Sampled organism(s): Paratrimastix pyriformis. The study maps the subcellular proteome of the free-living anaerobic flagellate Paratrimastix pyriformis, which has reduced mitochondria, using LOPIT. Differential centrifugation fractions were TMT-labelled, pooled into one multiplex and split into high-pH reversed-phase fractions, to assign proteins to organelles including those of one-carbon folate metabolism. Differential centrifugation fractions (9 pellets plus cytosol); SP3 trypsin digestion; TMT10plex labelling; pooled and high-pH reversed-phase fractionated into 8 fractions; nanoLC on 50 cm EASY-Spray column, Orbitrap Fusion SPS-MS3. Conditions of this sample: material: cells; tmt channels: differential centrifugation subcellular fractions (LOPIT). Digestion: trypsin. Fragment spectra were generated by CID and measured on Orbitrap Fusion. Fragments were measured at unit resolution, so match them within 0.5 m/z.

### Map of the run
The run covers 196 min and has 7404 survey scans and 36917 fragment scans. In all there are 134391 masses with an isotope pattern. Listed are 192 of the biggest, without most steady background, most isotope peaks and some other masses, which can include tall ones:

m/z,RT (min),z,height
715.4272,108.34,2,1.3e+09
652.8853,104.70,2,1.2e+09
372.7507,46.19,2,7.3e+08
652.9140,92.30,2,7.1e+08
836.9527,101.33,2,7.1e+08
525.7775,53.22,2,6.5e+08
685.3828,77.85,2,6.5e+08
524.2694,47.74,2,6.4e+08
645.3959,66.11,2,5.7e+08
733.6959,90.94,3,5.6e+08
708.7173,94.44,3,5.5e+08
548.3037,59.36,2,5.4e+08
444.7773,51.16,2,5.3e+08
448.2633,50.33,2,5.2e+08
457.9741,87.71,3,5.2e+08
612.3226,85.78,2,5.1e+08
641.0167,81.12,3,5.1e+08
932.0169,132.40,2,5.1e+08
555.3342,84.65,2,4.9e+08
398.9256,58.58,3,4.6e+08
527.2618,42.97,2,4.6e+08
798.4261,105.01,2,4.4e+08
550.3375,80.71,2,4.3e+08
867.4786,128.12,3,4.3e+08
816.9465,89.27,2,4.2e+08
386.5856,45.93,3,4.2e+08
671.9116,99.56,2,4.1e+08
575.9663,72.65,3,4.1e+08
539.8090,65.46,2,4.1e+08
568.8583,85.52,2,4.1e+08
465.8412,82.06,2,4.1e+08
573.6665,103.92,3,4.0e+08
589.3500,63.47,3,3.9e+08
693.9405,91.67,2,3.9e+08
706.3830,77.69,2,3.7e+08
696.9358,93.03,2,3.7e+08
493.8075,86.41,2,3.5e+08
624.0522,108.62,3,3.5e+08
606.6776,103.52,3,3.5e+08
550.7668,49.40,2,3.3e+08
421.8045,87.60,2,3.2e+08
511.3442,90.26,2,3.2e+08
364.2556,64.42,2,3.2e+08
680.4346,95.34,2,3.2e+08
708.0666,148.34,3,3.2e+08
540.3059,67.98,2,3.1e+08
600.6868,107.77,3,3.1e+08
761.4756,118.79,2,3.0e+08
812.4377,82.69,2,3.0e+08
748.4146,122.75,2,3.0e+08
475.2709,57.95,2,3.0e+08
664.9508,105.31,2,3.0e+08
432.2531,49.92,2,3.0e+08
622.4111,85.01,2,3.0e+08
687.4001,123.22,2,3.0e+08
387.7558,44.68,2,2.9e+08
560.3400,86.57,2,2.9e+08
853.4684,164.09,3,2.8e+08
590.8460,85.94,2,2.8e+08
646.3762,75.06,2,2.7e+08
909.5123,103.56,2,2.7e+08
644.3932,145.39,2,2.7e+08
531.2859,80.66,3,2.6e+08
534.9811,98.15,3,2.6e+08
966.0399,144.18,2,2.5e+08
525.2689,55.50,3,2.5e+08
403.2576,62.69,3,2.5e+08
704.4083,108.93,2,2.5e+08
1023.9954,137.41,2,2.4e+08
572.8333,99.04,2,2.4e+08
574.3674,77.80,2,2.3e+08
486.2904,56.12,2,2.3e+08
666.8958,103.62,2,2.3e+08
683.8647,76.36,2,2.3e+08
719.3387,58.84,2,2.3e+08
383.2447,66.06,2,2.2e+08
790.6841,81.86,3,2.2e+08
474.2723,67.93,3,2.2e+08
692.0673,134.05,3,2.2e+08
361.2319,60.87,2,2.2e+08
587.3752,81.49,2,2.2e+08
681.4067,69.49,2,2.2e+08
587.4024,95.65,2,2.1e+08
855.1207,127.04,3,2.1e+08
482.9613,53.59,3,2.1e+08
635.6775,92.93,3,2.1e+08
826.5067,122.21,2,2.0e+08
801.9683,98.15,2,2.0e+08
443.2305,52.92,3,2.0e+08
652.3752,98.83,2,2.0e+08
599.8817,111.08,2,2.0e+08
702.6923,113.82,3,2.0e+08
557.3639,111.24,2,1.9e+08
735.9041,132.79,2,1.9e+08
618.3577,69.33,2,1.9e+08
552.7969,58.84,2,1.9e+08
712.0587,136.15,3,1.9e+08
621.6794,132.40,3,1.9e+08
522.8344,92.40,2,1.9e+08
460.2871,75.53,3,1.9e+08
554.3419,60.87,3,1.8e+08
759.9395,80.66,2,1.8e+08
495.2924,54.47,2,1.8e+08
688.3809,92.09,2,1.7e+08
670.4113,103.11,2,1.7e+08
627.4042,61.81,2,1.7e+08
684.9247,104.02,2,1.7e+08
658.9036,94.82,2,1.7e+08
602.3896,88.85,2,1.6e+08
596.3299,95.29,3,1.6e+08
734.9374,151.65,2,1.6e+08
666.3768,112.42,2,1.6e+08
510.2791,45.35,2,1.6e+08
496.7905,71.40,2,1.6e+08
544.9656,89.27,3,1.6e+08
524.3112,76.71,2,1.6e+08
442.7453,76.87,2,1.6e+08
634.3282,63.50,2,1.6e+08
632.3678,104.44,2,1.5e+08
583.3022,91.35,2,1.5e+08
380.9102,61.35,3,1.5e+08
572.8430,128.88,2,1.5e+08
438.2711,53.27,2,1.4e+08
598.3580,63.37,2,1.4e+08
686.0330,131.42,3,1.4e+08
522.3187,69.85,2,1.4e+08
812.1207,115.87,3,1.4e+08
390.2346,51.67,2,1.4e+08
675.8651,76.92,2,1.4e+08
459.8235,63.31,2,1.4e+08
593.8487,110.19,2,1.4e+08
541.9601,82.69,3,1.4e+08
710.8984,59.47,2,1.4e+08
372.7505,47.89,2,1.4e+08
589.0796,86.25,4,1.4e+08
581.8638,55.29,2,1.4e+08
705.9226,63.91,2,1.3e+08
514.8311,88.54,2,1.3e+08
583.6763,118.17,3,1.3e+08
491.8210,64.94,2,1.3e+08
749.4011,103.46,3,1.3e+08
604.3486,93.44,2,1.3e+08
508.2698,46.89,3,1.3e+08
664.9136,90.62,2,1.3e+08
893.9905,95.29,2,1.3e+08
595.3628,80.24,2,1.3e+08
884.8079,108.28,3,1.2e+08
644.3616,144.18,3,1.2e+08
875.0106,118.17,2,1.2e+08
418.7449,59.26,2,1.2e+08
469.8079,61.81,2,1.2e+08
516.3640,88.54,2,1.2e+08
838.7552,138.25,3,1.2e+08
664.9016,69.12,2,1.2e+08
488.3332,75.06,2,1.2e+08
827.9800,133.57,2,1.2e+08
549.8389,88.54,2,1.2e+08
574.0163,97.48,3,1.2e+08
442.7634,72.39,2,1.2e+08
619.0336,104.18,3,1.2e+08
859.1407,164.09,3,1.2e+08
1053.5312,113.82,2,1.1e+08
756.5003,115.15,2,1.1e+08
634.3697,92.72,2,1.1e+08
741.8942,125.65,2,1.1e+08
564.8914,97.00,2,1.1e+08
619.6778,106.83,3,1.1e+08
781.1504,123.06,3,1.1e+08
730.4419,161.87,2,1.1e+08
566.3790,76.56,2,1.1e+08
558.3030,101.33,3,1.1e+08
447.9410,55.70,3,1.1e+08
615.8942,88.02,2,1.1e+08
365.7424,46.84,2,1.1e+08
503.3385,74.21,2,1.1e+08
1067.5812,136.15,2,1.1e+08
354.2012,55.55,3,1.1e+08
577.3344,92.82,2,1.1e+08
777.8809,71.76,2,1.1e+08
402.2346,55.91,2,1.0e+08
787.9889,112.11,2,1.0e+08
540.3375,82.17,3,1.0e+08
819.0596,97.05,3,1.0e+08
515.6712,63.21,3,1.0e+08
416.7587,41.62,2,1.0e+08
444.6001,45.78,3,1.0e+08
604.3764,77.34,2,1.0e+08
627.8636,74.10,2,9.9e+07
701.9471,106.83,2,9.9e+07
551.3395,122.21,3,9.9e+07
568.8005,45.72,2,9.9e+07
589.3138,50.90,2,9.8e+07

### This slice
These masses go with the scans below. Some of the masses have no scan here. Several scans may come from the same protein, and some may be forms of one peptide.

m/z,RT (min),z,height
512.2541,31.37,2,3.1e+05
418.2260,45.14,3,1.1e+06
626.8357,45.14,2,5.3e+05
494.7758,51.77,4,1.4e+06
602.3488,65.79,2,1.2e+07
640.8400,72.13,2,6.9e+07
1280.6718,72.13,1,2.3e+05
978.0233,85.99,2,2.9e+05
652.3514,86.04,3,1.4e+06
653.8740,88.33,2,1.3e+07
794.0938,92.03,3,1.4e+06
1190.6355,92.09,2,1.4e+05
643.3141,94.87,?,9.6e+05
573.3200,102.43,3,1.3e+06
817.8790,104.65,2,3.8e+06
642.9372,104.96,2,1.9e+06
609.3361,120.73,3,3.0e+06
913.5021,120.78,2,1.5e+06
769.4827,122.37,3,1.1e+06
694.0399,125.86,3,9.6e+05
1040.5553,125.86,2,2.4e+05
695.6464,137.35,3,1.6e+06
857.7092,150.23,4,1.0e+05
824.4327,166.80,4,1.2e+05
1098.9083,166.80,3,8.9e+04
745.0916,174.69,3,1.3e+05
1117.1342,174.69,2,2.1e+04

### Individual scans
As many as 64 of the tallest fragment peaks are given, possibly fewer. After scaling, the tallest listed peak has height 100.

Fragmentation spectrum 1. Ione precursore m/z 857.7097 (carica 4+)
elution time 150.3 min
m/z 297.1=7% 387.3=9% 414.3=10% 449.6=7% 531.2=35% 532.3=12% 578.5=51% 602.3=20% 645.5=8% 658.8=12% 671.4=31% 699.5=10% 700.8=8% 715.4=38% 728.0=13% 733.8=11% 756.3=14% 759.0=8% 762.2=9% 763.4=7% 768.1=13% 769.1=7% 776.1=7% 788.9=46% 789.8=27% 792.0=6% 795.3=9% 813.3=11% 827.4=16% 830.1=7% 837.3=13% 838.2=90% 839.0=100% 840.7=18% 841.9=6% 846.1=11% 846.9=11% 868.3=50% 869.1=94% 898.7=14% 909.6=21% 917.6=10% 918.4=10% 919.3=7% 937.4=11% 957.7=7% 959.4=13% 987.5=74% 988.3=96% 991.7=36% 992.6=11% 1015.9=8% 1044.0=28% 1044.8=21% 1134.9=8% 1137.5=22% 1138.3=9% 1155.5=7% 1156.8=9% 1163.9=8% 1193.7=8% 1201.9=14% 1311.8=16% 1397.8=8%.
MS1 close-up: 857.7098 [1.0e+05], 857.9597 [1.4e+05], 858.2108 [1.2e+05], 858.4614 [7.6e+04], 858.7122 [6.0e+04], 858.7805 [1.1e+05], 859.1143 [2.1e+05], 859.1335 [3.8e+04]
Annotated peaks: 414.3: b2-H2O or b6++, 531.2: b3, 532.3: b3 isotope, 578.5: b9++ or y5-NH3, 658.8: y18+++, 671.4: b10++ or a5, 699.5: b5, 768.1: y13++, 827.4: b6, 868.3: y23+++, 898.7: b7, 909.6: y16++, 959.4: y17++, 987.5: y18++, 1015.9: b17++, 1044.0: y19++, 1137.5: y20++ or b9-H2O, 1201.9: y21++, 1397.8: y12
Candidate sequences:
#1 (+229.16)-MAVPAQAQEWLGVLGLHPQEDYVAHGILR [90%]
Source protein: Vacuolar protein sorting-associated protein 13a (PAPYR_9288, A0ABQ8UEC9)

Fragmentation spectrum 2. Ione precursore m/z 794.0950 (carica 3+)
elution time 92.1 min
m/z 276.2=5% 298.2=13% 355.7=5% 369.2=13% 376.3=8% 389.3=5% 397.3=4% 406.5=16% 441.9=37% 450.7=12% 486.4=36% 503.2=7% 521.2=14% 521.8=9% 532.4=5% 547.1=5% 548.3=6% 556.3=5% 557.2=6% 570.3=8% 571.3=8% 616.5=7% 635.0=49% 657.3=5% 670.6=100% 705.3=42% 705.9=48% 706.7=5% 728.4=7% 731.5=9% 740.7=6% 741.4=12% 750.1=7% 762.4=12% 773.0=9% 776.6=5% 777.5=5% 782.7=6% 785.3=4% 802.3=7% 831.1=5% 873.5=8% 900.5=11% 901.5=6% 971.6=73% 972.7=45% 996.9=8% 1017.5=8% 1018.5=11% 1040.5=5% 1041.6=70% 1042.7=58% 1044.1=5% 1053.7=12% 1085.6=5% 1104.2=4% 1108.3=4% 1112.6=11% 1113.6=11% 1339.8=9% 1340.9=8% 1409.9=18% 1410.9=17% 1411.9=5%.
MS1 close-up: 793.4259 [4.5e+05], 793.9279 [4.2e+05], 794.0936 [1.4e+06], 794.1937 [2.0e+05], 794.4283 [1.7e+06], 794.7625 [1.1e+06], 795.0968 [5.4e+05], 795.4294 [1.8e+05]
Annotated peaks: 276.2: y2, 389.3: y3, 450.7: b8++, 486.4: b9++, 521.2: y11++, 556.3: b4, 557.2: y12++, 616.5: y6, 635.0: b12++, 657.3: b5, 670.6: b13++, 705.9: y15++, 728.4: b6, 731.5: y7, 776.6: y17++, 802.3: y8, 873.5: y9, 900.5: b8, 901.5: b8 isotope, 971.6: b9, 972.7: b9 isotope, 1041.6: y11, 1042.7: y11 isotope, 1044.1: b22-H2O++, 1112.6: y12, 1339.8: b13, 1340.9: b13 isotope, 1409.9: y15, 1410.9: y15 isotope
Candidate sequences:
#1 (+229.16)-SAPATATAAPEAAPAAADGGLITR [99%]
Source protein: Vacuolar protein sorting-associated protein 13a (PAPYR_9288, A0ABQ8UEC9)

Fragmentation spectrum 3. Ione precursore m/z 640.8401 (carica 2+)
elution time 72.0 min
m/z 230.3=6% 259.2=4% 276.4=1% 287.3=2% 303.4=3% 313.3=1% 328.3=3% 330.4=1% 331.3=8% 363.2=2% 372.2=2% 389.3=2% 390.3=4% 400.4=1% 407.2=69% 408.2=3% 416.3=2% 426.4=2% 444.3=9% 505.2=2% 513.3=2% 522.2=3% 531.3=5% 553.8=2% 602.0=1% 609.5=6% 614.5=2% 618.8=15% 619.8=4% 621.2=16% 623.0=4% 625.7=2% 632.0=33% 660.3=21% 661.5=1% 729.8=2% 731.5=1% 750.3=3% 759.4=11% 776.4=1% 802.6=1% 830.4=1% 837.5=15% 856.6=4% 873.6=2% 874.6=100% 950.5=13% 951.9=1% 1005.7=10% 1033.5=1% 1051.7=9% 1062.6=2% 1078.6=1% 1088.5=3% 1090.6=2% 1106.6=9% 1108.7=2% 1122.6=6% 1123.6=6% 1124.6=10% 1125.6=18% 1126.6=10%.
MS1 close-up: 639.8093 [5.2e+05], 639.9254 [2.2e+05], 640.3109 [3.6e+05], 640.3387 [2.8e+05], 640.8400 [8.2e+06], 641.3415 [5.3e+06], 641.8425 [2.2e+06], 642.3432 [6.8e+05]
Annotated peaks: 259.2: y2-NH3, 303.4: a1, 331.3: b1, 389.3: y3-H2O, 390.3: y3-NH3, 407.2: y3, 408.2: y3 isotope, 416.3: a2, 444.3: b2, 522.2: y4, 531.3: b3, 621.2: y5, 632.0: parent-H2O++, 660.3: b4, 750.3: y6, 759.4: b5, 837.5: y7, 856.6: b6-H2O, 874.6: b6, 950.5: y8, 1005.7: b7, 1088.5: b8-H2O, 1106.6: b8
Candidate sequences:
#1 (+229.16)-TISEVDMTR [99%]
Source protein: dihydropyrimidine dehydrogenase (NADP(+)) (PAPYR_2780, A0ABQ8UP25)

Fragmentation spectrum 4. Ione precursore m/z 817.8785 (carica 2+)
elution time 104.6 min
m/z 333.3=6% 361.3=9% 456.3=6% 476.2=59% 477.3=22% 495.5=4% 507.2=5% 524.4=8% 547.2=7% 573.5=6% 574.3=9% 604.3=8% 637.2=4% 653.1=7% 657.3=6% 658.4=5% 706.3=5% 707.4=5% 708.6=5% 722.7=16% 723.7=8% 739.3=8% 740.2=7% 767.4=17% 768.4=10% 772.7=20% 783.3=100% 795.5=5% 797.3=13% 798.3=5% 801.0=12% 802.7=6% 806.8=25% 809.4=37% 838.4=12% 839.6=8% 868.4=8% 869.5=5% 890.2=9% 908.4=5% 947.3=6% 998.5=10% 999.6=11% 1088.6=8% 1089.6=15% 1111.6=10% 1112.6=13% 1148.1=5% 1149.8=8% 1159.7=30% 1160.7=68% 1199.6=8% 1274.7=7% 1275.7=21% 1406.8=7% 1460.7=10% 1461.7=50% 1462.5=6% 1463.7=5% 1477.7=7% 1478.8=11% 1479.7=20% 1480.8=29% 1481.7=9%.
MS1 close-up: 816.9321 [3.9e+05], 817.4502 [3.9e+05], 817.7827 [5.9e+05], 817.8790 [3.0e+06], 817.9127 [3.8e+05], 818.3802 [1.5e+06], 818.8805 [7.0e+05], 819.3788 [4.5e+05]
Annotated peaks: 333.3: a1, 361.3: b1, 476.2: b2, 477.3: b2 isotope, 524.4: y4, 547.2: b3, 604.3: b4, 637.2: y5, 739.3: a5, 767.4: b5, 768.4: b5 isotope, 797.3: y6, 798.3: y6 isotope, 838.4: b6, 839.6: b6 isotope, 868.4: y7, 869.5: y7 isotope, 998.5: b7, 1088.6: y9, 1111.6: b8, 1159.7: y10, 1274.7: y11, 1460.7: b11
Candidate sequences:
#1 (+229.16)-MDAGYAC(+57.02)ISFDR [99%]
Source protein: dihydropyrimidine dehydrogenase (NADP(+)) (PAPYR_2780, A0ABQ8UP25)

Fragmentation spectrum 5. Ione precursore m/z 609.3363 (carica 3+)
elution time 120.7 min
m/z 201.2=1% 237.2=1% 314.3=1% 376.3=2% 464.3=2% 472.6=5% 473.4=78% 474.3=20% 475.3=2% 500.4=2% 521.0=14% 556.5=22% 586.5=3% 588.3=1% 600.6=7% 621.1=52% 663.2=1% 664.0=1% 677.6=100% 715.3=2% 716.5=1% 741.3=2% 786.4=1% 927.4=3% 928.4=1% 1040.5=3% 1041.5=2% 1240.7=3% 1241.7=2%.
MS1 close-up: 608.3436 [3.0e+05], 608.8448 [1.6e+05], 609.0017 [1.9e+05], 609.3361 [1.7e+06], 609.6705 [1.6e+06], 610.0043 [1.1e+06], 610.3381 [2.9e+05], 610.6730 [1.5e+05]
Annotated peaks: 376.3: y1, 464.3: b5++, 473.4: y2, 474.3: y2 isotope, 521.0: b6++, 556.5: b7++, 586.5: y3, 621.1: b8++, 677.6: b9++, 741.3: b4, 786.4: y5, 927.4: b5, 928.4: b5 isotope, 1040.5: b6, 1041.5: b6 isotope, 1240.7: b8, 1241.7: b8 isotope
Candidate sequences:
#1 (+229.16)-NM(+15.99)SYWLAEIPK(+229.16) [99%]
Source protein: dihydropyrimidine dehydrogenase (NADP(+)) (PAPYR_2780, A0ABQ8UP25)

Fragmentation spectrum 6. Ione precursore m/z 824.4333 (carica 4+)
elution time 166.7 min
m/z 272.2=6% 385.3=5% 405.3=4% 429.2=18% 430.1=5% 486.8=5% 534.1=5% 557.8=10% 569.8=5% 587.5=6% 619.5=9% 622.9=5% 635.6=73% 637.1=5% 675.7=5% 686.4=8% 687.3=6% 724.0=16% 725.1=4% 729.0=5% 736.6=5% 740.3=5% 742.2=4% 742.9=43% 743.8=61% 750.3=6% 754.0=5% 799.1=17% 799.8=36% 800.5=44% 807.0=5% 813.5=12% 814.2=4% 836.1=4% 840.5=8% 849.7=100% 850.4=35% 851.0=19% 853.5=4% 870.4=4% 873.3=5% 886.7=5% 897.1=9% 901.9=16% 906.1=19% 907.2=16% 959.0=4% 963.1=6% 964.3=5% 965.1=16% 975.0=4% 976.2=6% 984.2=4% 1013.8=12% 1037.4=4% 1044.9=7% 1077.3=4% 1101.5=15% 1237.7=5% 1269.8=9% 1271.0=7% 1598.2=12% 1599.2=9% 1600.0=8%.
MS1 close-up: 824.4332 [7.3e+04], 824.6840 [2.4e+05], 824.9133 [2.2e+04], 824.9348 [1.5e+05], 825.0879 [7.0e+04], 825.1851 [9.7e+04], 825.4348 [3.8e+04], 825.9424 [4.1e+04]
Annotated peaks: 635.6: y12++, 675.7: y6, 799.8: b6, 800.5: y15++, 849.7: y16++, 906.1: y17++, 1013.8: b17++, 1269.8: y12, 1598.2: b13, 1599.2: b13 isotope
Candidate sequences:
#1 (+229.16)-GIC(+57.02)PAAALMEQLLPPYAPPPTSDQATSLR [90%]
Source protein: Vacuolar protein sorting-associated protein 13a (PAPYR_9288, A0ABQ8UEC9)

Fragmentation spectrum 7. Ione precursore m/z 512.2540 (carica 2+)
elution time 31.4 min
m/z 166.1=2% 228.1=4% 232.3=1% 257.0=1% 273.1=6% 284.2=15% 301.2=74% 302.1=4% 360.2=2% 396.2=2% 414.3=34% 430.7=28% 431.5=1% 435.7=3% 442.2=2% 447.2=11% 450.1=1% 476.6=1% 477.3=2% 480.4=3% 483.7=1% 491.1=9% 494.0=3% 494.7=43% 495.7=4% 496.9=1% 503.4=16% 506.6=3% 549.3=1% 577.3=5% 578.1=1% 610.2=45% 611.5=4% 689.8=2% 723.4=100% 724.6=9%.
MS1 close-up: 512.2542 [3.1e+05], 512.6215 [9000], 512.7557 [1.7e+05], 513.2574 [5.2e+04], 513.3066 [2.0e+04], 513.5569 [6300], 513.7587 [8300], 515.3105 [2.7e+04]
Annotated peaks: 273.1: a2, 301.2: b2, 360.2: y3, 414.3: b3, 430.7: y7++, 447.2: y4, 503.4: parent-H2O++, 577.3: b4, 578.1: b4 isotope, 610.2: y5, 723.4: y6
Candidate sequences:
#1 YHLYSQGR [99%]
Source protein: dihydropyrimidine dehydrogenase (NADP(+)) (PAPYR_2780, A0ABQ8UP25)

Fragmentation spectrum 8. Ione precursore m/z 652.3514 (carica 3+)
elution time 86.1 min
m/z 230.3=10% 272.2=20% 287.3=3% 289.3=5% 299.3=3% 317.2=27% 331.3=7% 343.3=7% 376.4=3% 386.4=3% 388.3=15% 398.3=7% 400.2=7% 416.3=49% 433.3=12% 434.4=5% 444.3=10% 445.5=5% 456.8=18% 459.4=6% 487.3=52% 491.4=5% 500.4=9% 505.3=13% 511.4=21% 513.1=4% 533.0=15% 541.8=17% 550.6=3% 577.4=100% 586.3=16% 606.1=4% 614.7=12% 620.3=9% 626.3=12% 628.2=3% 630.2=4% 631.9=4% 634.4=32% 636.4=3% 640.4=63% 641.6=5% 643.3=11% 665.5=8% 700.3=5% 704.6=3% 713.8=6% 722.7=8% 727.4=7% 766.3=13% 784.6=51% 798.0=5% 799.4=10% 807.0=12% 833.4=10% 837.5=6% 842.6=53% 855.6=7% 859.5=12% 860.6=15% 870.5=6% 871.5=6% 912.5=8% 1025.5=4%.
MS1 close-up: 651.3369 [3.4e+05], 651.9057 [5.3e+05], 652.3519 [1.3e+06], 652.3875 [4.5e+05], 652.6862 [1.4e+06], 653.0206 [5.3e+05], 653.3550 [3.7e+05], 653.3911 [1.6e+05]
Annotated peaks: 272.2: y2, 287.3: b1, 343.3: y3, 386.4: b2, 456.8: b7++, 487.3: a3, 500.4: b8++, 511.4: y5, 541.8: b9-H2O++, 577.4: b10-H2O++, 586.3: b10++, 614.7: b11++, 626.3: y6, 665.5: b12++, 727.4: y7, 766.3: y8-H2O, 784.6: y8, 799.4: b6, 807.0: b15++, 833.4: b16-H2O++, 837.5: y9-H2O, 842.6: b16++, 855.6: y9, 912.5: b7
Candidate sequences:
#1 (+229.16)-GVEGQVLSTAGTDPAAPR [99%]
Source protein: Vacuolar protein sorting-associated protein 13a (PAPYR_9288, A0ABQ8UEC9)

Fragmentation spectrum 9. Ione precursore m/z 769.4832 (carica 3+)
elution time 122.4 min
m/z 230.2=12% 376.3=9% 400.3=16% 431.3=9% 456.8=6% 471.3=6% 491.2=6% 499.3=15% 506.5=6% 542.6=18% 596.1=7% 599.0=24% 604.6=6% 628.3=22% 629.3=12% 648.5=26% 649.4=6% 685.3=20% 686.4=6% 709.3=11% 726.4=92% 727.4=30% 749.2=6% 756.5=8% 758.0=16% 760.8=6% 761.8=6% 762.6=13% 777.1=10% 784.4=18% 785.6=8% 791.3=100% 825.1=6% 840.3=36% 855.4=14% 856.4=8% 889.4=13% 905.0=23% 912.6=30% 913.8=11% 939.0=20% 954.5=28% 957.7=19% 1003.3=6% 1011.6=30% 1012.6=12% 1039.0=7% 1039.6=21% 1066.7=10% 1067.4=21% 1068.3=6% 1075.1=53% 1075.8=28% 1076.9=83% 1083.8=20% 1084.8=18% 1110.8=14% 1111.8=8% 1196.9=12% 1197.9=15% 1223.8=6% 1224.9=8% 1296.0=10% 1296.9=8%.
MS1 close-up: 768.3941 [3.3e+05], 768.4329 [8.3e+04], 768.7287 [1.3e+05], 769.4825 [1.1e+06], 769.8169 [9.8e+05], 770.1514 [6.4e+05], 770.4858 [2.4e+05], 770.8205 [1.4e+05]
Annotated peaks: 400.3: b2, 431.3: y4, 456.8: b8++, 471.3: a3, 499.3: b3, 506.5: b9++, 542.6: y8++, 599.0: y9++, 628.3: b4, 648.5: y10++, 685.3: b5, 686.4: b5 isotope, 709.3: y7-NH3, 726.4: y7, 727.4: y7 isotope, 756.5: a6, 784.4: b6, 785.6: b6 isotope, 791.3: b12++, 840.3: y15++, 855.4: b7, 856.4: b7 isotope, 889.4: b14++, 905.0: y16++, 912.6: b8, 913.8: b8 isotope, 939.0: b15++, 954.5: y17++, 1011.6: b9, 1012.6: b9 isotope, 1066.7: b18++ or y8-NH3, 1083.8: y8, 1110.8: b10, 1111.8: b10 isotope, 1196.9: y9, 1223.8: b11, 1296.0: y10, 1296.9: y10 isotope
Candidate sequences:
#1 (+229.16)-GLVEGVAGVVIK(+229.16)PVVGAQR [99%]
Source protein: Vacuolar protein sorting-associated protein 13a (PAPYR_9288, A0ABQ8UEC9)

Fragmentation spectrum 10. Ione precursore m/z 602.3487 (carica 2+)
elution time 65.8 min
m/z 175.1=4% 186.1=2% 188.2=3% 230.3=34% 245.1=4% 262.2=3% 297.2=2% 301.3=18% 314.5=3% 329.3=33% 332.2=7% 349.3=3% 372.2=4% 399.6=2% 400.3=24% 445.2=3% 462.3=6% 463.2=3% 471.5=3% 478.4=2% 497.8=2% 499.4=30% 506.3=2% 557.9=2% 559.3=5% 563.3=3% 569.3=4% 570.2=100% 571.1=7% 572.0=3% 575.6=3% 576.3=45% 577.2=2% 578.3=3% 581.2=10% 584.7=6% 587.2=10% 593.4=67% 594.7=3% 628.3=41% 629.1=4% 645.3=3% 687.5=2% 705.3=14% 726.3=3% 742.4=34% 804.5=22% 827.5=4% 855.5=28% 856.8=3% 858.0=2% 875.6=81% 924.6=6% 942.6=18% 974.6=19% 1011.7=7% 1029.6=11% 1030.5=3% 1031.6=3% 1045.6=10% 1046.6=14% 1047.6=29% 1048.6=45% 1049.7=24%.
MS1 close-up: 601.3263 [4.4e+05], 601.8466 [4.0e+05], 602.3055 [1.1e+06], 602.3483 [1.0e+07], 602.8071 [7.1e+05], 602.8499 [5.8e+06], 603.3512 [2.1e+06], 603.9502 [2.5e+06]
Annotated peaks: 175.1: y1, 245.1: y2-NH3, 262.2: y2, 301.3: a1, 329.3: b1, 332.2: y3-NH3, 349.3: y3, 372.2: a2, 400.3: b2, 445.2: y4-NH3, 462.3: y4, 471.5: a3, 499.4: b3, 559.3: y5-NH3, 576.3: y5, 577.2: y5 isotope, 593.4: parent-H2O++, 628.3: b4, 629.1: b4 isotope, 687.5: y6-H2O, 705.3: y6, 742.4: b5, 804.5: y7, 827.5: a6, 855.5: b6, 875.6: y8, 924.6: b7-H2O, 942.6: b7, 1011.7: b8-H2O, 1029.6: b8, 1030.5: b8 isotope
Candidate sequences:
#1 (+229.16)-VAVENLSSR [99%]
Source protein: Serine/arginine-rich splicing factor 4 (PAPYR_10565, A0ABQ8U5N9)

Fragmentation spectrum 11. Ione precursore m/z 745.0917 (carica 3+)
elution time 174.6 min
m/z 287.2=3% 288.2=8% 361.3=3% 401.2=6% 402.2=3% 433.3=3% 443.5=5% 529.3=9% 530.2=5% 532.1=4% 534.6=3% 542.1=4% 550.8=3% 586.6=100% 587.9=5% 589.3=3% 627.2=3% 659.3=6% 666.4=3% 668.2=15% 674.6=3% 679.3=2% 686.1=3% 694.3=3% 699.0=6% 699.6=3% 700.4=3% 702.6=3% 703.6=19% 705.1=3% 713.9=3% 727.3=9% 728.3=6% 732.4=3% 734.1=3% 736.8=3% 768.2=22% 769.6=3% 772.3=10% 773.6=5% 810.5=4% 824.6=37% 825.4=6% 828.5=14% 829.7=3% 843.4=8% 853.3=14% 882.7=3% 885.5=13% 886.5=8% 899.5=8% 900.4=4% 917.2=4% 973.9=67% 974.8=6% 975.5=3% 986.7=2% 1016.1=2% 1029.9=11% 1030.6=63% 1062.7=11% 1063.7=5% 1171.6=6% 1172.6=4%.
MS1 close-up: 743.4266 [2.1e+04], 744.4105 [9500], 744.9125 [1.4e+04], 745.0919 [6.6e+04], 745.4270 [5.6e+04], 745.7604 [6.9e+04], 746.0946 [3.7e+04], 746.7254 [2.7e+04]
Annotated peaks: 288.2: y2, 361.3: b1, 401.2: y3, 529.3: y4, 586.6: b9++, 659.3: b4, 668.2: b10++, 703.6: b11++, 768.2: b12++, 772.3: b5, 810.5: y7-H2O, 824.6: b13++, 828.5: y7, 853.3: b14++, 885.5: b6, 886.5: b6 isotope, 899.5: y8, 900.4: y8 isotope, 973.9: b16++, 986.7: b7, 1029.9: b17++, 1062.7: y9, 1063.7: y9 isotope, 1171.6: b9, 1172.6: b9 isotope
Candidate sequences:
#1 (+229.16)-MNALLITNAYAELGQLIR [99%]
Source protein: Vacuolar protein sorting-associated protein 13a (PAPYR_9288, A0ABQ8UEC9)

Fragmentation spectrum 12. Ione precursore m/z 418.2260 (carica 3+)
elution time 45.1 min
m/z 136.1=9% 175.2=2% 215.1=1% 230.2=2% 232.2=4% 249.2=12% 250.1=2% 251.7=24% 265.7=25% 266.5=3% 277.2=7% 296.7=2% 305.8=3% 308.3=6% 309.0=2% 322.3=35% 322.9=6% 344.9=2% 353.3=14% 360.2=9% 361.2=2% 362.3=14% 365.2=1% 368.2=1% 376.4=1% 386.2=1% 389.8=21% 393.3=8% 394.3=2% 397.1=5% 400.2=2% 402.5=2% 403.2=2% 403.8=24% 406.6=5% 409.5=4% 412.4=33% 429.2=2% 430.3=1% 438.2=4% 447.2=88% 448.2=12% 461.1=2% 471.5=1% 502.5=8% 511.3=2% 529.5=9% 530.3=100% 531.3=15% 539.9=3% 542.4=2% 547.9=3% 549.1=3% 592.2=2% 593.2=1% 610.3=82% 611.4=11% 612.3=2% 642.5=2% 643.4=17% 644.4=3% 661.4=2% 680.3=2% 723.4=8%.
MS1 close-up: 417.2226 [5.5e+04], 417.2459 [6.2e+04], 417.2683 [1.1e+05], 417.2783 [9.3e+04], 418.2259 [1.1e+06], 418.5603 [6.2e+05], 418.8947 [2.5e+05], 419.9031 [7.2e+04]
Relative to scan 7, this peptide measures about 229.16 Da heavier. Recurring here: scan 7's y3, y5 and y6. Shifted by that mass: that scan's b2 to 530.3, b3 to 643.4.
Annotated peaks: 136.1: Y immonium, 175.2: y1, 232.2: y2, 265.7: b2++, 305.8: y5++, 322.3: b3++, 353.3: y6-H2O++, 360.2: y3, 361.2: y3 isotope, 362.3: y6++, 393.3: b1, 394.3: b1 isotope, 403.8: b4++, 412.4: parent-H2O+++, 438.2: b5-H2O++, 447.2: y4 or b5++, 530.3: b2, 531.3: b2 isotope, 539.9: b7++, 610.3: y5, 611.4: y5 isotope, 643.4: b3, 644.4: b3 isotope, 723.4: y6
Candidate sequences:
#1 (+229.16)-YHLYSQGR [99%]
Source protein: dihydropyrimidine dehydrogenase (NADP(+)) (PAPYR_2780, A0ABQ8UP25)

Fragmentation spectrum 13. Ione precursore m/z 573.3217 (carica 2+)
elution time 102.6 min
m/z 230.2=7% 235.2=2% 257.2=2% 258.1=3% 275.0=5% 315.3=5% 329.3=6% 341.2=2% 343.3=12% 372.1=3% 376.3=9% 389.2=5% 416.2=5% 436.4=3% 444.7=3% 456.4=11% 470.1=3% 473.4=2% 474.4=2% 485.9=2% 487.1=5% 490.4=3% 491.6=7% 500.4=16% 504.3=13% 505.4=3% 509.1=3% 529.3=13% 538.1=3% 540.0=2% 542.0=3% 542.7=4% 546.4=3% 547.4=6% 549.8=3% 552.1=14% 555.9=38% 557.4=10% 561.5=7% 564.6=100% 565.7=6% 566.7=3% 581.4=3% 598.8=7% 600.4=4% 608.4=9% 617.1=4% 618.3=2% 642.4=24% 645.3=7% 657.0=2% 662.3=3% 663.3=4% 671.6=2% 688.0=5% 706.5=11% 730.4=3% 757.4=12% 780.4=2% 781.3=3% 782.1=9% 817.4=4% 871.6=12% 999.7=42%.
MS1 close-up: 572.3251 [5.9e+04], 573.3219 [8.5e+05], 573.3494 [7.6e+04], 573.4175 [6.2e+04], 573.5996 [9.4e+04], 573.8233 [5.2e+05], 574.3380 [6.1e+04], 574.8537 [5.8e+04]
Annotated peaks: 257.2: y2-H2O, 329.3: b1, 389.2: y3, 416.2: b2, 504.3: y4, 505.4: y4 isotope, 529.3: b3, 564.6: parent-H2O++, 600.4: y5-NH3, 642.4: b4, 730.4: y6, 757.4: b5, 817.4: y7, 871.6: b6, 999.7: b7
Candidate sequences:
#1 (+229.16)-VSLLDNQQ [99%]
Source protein: Major facilitator superfamily protein (PAPYR_8527, A0ABQ8UD37)

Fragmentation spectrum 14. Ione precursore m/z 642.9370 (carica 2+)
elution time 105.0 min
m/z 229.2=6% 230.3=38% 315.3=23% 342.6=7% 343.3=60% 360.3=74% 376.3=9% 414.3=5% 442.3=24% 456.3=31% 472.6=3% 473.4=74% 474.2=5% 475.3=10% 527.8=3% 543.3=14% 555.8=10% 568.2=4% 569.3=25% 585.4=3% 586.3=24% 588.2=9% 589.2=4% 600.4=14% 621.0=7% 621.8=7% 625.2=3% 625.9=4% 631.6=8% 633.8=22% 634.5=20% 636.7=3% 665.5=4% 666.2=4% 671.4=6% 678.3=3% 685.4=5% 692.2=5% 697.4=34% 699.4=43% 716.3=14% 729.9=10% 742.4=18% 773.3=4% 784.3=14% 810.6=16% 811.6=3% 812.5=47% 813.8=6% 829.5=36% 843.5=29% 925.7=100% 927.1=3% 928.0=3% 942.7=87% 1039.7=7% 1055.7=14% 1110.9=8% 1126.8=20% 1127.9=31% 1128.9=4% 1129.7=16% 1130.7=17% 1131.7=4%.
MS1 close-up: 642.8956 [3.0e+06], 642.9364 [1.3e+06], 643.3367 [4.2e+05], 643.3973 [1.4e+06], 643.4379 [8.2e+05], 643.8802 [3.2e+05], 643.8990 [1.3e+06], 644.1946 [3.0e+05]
Annotated peaks: 315.3: a1, 343.3: b1 or y4++, 376.3: y1, 414.3: a2, 442.3: b2, 456.3: y2-NH3, 473.4: y2, 474.2: y2 isotope, 543.3: b3, 569.3: y3-NH3, 586.3: y3, 600.4: b4, 633.8: parent-H2O++, 671.4: a5, 685.4: y4, 699.4: b5, 742.4: y5, 812.5: b6, 843.5: y6, 942.7: y7
Candidate sequences:
#1 (+229.16)-LVTGVLPK(+229.16) [99%]
Source protein: Anaphase-promoting complex subunit 1 (PAPYR_4389, A0ABQ8UK94)

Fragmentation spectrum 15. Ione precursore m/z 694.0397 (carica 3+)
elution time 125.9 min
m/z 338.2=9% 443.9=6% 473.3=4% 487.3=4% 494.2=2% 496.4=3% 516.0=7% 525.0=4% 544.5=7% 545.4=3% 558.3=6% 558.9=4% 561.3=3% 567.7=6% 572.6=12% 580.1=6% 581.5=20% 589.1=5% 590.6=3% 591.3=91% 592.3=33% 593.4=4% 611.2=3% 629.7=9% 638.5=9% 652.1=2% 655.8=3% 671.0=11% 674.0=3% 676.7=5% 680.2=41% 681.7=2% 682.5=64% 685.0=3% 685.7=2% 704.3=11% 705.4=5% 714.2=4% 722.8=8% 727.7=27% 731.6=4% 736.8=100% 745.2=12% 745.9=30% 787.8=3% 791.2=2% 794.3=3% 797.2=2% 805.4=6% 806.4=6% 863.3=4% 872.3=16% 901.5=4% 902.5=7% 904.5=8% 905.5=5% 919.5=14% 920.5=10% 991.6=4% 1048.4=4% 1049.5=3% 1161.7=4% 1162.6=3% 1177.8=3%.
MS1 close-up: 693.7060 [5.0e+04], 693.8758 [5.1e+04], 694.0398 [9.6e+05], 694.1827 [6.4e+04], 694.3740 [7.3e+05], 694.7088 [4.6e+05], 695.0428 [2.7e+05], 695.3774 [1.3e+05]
Annotated peaks: 338.2: y2, 473.3: b3, 494.2: y4, 572.6: b10-H2O++, 581.5: b10++, 591.3: y5, 592.3: y5 isotope, 638.5: b11++, 674.0: y13++, 680.2: b12-H2O++, 704.3: y6, 705.4: y6 isotope, 805.4: y7, 872.3: b16++, 901.5: y8-H2O, 904.5: b7, 905.5: b7 isotope, 919.5: y8, 920.5: y8 isotope, 991.6: b8, 1048.4: b9, 1049.5: b9 isotope, 1161.7: b10, 1162.6: b10 isotope
Candidate sequences:
#1 (+229.16)-EGGAW(+3.99)GISGINTIPGVYR [90%]
Source protein: dihydropyrimidine dehydrogenase (NADP(+)) (PAPYR_2780, A0ABQ8UP25)

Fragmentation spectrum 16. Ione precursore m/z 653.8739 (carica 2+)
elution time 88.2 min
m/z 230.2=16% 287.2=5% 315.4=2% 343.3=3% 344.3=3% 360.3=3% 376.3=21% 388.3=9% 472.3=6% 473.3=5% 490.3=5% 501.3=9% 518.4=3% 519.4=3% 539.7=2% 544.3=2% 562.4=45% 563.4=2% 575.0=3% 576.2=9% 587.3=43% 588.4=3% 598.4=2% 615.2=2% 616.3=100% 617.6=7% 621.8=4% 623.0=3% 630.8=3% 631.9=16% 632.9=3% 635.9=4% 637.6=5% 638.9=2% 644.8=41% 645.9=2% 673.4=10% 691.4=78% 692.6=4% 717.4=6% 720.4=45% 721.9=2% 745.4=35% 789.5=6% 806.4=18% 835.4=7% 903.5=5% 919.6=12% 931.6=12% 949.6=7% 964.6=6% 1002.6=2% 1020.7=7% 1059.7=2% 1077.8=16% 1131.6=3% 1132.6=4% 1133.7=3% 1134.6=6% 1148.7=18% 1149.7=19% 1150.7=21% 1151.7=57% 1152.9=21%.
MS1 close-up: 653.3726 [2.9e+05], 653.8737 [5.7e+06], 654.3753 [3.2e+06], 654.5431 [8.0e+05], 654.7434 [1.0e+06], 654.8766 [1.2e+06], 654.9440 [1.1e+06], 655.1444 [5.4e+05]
Annotated peaks: 287.2: b1, 360.3: a2, 376.3: y1, 388.3: b2, 501.3: b3, 544.3: y2-H2O, 562.4: y2, 563.4: y2 isotope, 598.4: b4-H2O, 616.3: b4, 644.8: parent-H2O++, 673.4: y3-H2O, 691.4: y3, 692.6: y3 isotope, 717.4: a5, 745.4: b5, 789.5: y4-NH3, 806.4: y4, 903.5: a6, 919.6: y5, 931.6: b6, 1002.6: y6-H2O
Candidate sequences:
#1 (+229.16)-GTLDEWK(+229.16) [99%]
Source protein: dihydropyrimidine dehydrogenase (NADP(+)) (PAPYR_2780, A0ABQ8UP25)

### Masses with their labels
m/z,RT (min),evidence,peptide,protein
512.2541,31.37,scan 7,YHLYSQGR,dihydropyrimidine dehydrogenase (NADP(+)) (A0ABQ8UP25)
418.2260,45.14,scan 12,(+229.16)-YHLYSQGR,dihydropyrimidine dehydrogenase (NADP(+)) (A0ABQ8UP25)
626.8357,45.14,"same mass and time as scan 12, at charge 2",(+229.16)-YHLYSQGR,dihydropyrimidine dehydrogenase (NADP(+)) (A0ABQ8UP25)
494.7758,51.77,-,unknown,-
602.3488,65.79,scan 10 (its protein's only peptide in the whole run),(+229.16)-VAVENLSSR,Serine/arginine-rich splicing factor 4 (A0ABQ8U5N9) (rests on one peptide)
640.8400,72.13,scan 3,(+229.16)-TISEVDMTR,dihydropyrimidine dehydrogenase (NADP(+)) (A0ABQ8UP25)
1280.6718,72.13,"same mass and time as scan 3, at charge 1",(+229.16)-TISEVDMTR,dihydropyrimidine dehydrogenase (NADP(+)) (A0ABQ8UP25)
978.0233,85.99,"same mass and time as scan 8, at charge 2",(+229.16)-GVEGQVLSTAGTDPAAPR,Vacuolar protein sorting-associated protein 13a (A0ABQ8UEC9)
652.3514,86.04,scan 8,(+229.16)-GVEGQVLSTAGTDPAAPR,Vacuolar protein sorting-associated protein 13a (A0ABQ8UEC9)
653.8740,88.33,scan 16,(+229.16)-GTLDEWK(+229.16),dihydropyrimidine dehydrogenase (NADP(+)) (A0ABQ8UP25)
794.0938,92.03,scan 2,(+229.16)-SAPATATAAPEAAPAAADGGLITR,Vacuolar protein sorting-associated protein 13a (A0ABQ8UEC9)
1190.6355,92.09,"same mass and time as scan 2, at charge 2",(+229.16)-SAPATATAAPEAAPAAADGGLITR,Vacuolar protein sorting-associated protein 13a (A0ABQ8UEC9)
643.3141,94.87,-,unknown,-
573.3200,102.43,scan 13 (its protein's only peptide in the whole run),(+229.16)-VSLLDNQQ,Major facilitator superfamily protein (A0ABQ8UD37) (rests on one peptide)
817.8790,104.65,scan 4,(+229.16)-MDAGYAC(+57.02)ISFDR,dihydropyrimidine dehydrogenase (NADP(+)) (A0ABQ8UP25)
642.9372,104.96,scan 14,(+229.16)-LVTGVLPK(+229.16),Anaphase-promoting complex subunit 1 (A0ABQ8UK94)
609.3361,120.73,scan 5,(+229.16)-NM(+15.99)SYWLAEIPK(+229.16),dihydropyrimidine dehydrogenase (NADP(+)) (A0ABQ8UP25)
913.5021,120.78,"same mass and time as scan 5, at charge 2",(+229.16)-NM(+15.99)SYWLAEIPK(+229.16),dihydropyrimidine dehydrogenase (NADP(+)) (A0ABQ8UP25)
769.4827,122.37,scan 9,(+229.16)-GLVEGVAGVVIK(+229.16)PVVGAQR,Vacuolar protein sorting-associated protein 13a (A0ABQ8UEC9)
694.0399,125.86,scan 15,(+229.16)-EGGAW(+3.99)GISGINTIPGVYR,dihydropyrimidine dehydrogenase (NADP(+)) (A0ABQ8UP25)
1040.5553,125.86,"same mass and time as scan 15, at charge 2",(+229.16)-EGGAW(+3.99)GISGINTIPGVYR,dihydropyrimidine dehydrogenase (NADP(+)) (A0ABQ8UP25)
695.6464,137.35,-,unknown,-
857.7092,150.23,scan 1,(+229.16)-MAVPAQAQEWLGVLGLHPQEDYVAHGILR,Vacuolar protein sorting-associated protein 13a (A0ABQ8UEC9)
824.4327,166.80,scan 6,(+229.16)-GIC(+57.02)PAAALMEQLLPPYAPPPTSDQATSLR,Vacuolar protein sorting-associated protein 13a (A0ABQ8UEC9)
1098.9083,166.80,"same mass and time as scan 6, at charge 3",(+229.16)-GIC(+57.02)PAAALMEQLLPPYAPPPTSDQATSLR,Vacuolar protein sorting-associated protein 13a (A0ABQ8UEC9)
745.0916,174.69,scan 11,(+229.16)-MNALLITNAYAELGQLIR,Vacuolar protein sorting-associated protein 13a (A0ABQ8UEC9)
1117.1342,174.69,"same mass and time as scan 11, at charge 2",(+229.16)-MNALLITNAYAELGQLIR,Vacuolar protein sorting-associated protein 13a (A0ABQ8UEC9)

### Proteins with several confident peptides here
- Scans 1, 2, 6, 8, 9 and 11: 6 peptides of Vacuolar protein sorting-associated protein 13a (PAPYR_9288, A0ABQ8UEC9). These scans cover residues 1267-1284, 1971-1999, 2064-2081, 2243-2261, 2328-2356 and 2413-2436 of its 2468 residues.
- Scans 3, 4, 5, 7, 12, 15 and 16: 6 peptides of dihydropyrimidine dehydrogenase (NADP(+)) (PAPYR_2780, A0ABQ8UP25). These scans cover residues 601-611, 629-635, 744-761, 852-859, 984-992 and 1004-1015 of its 1051 residues.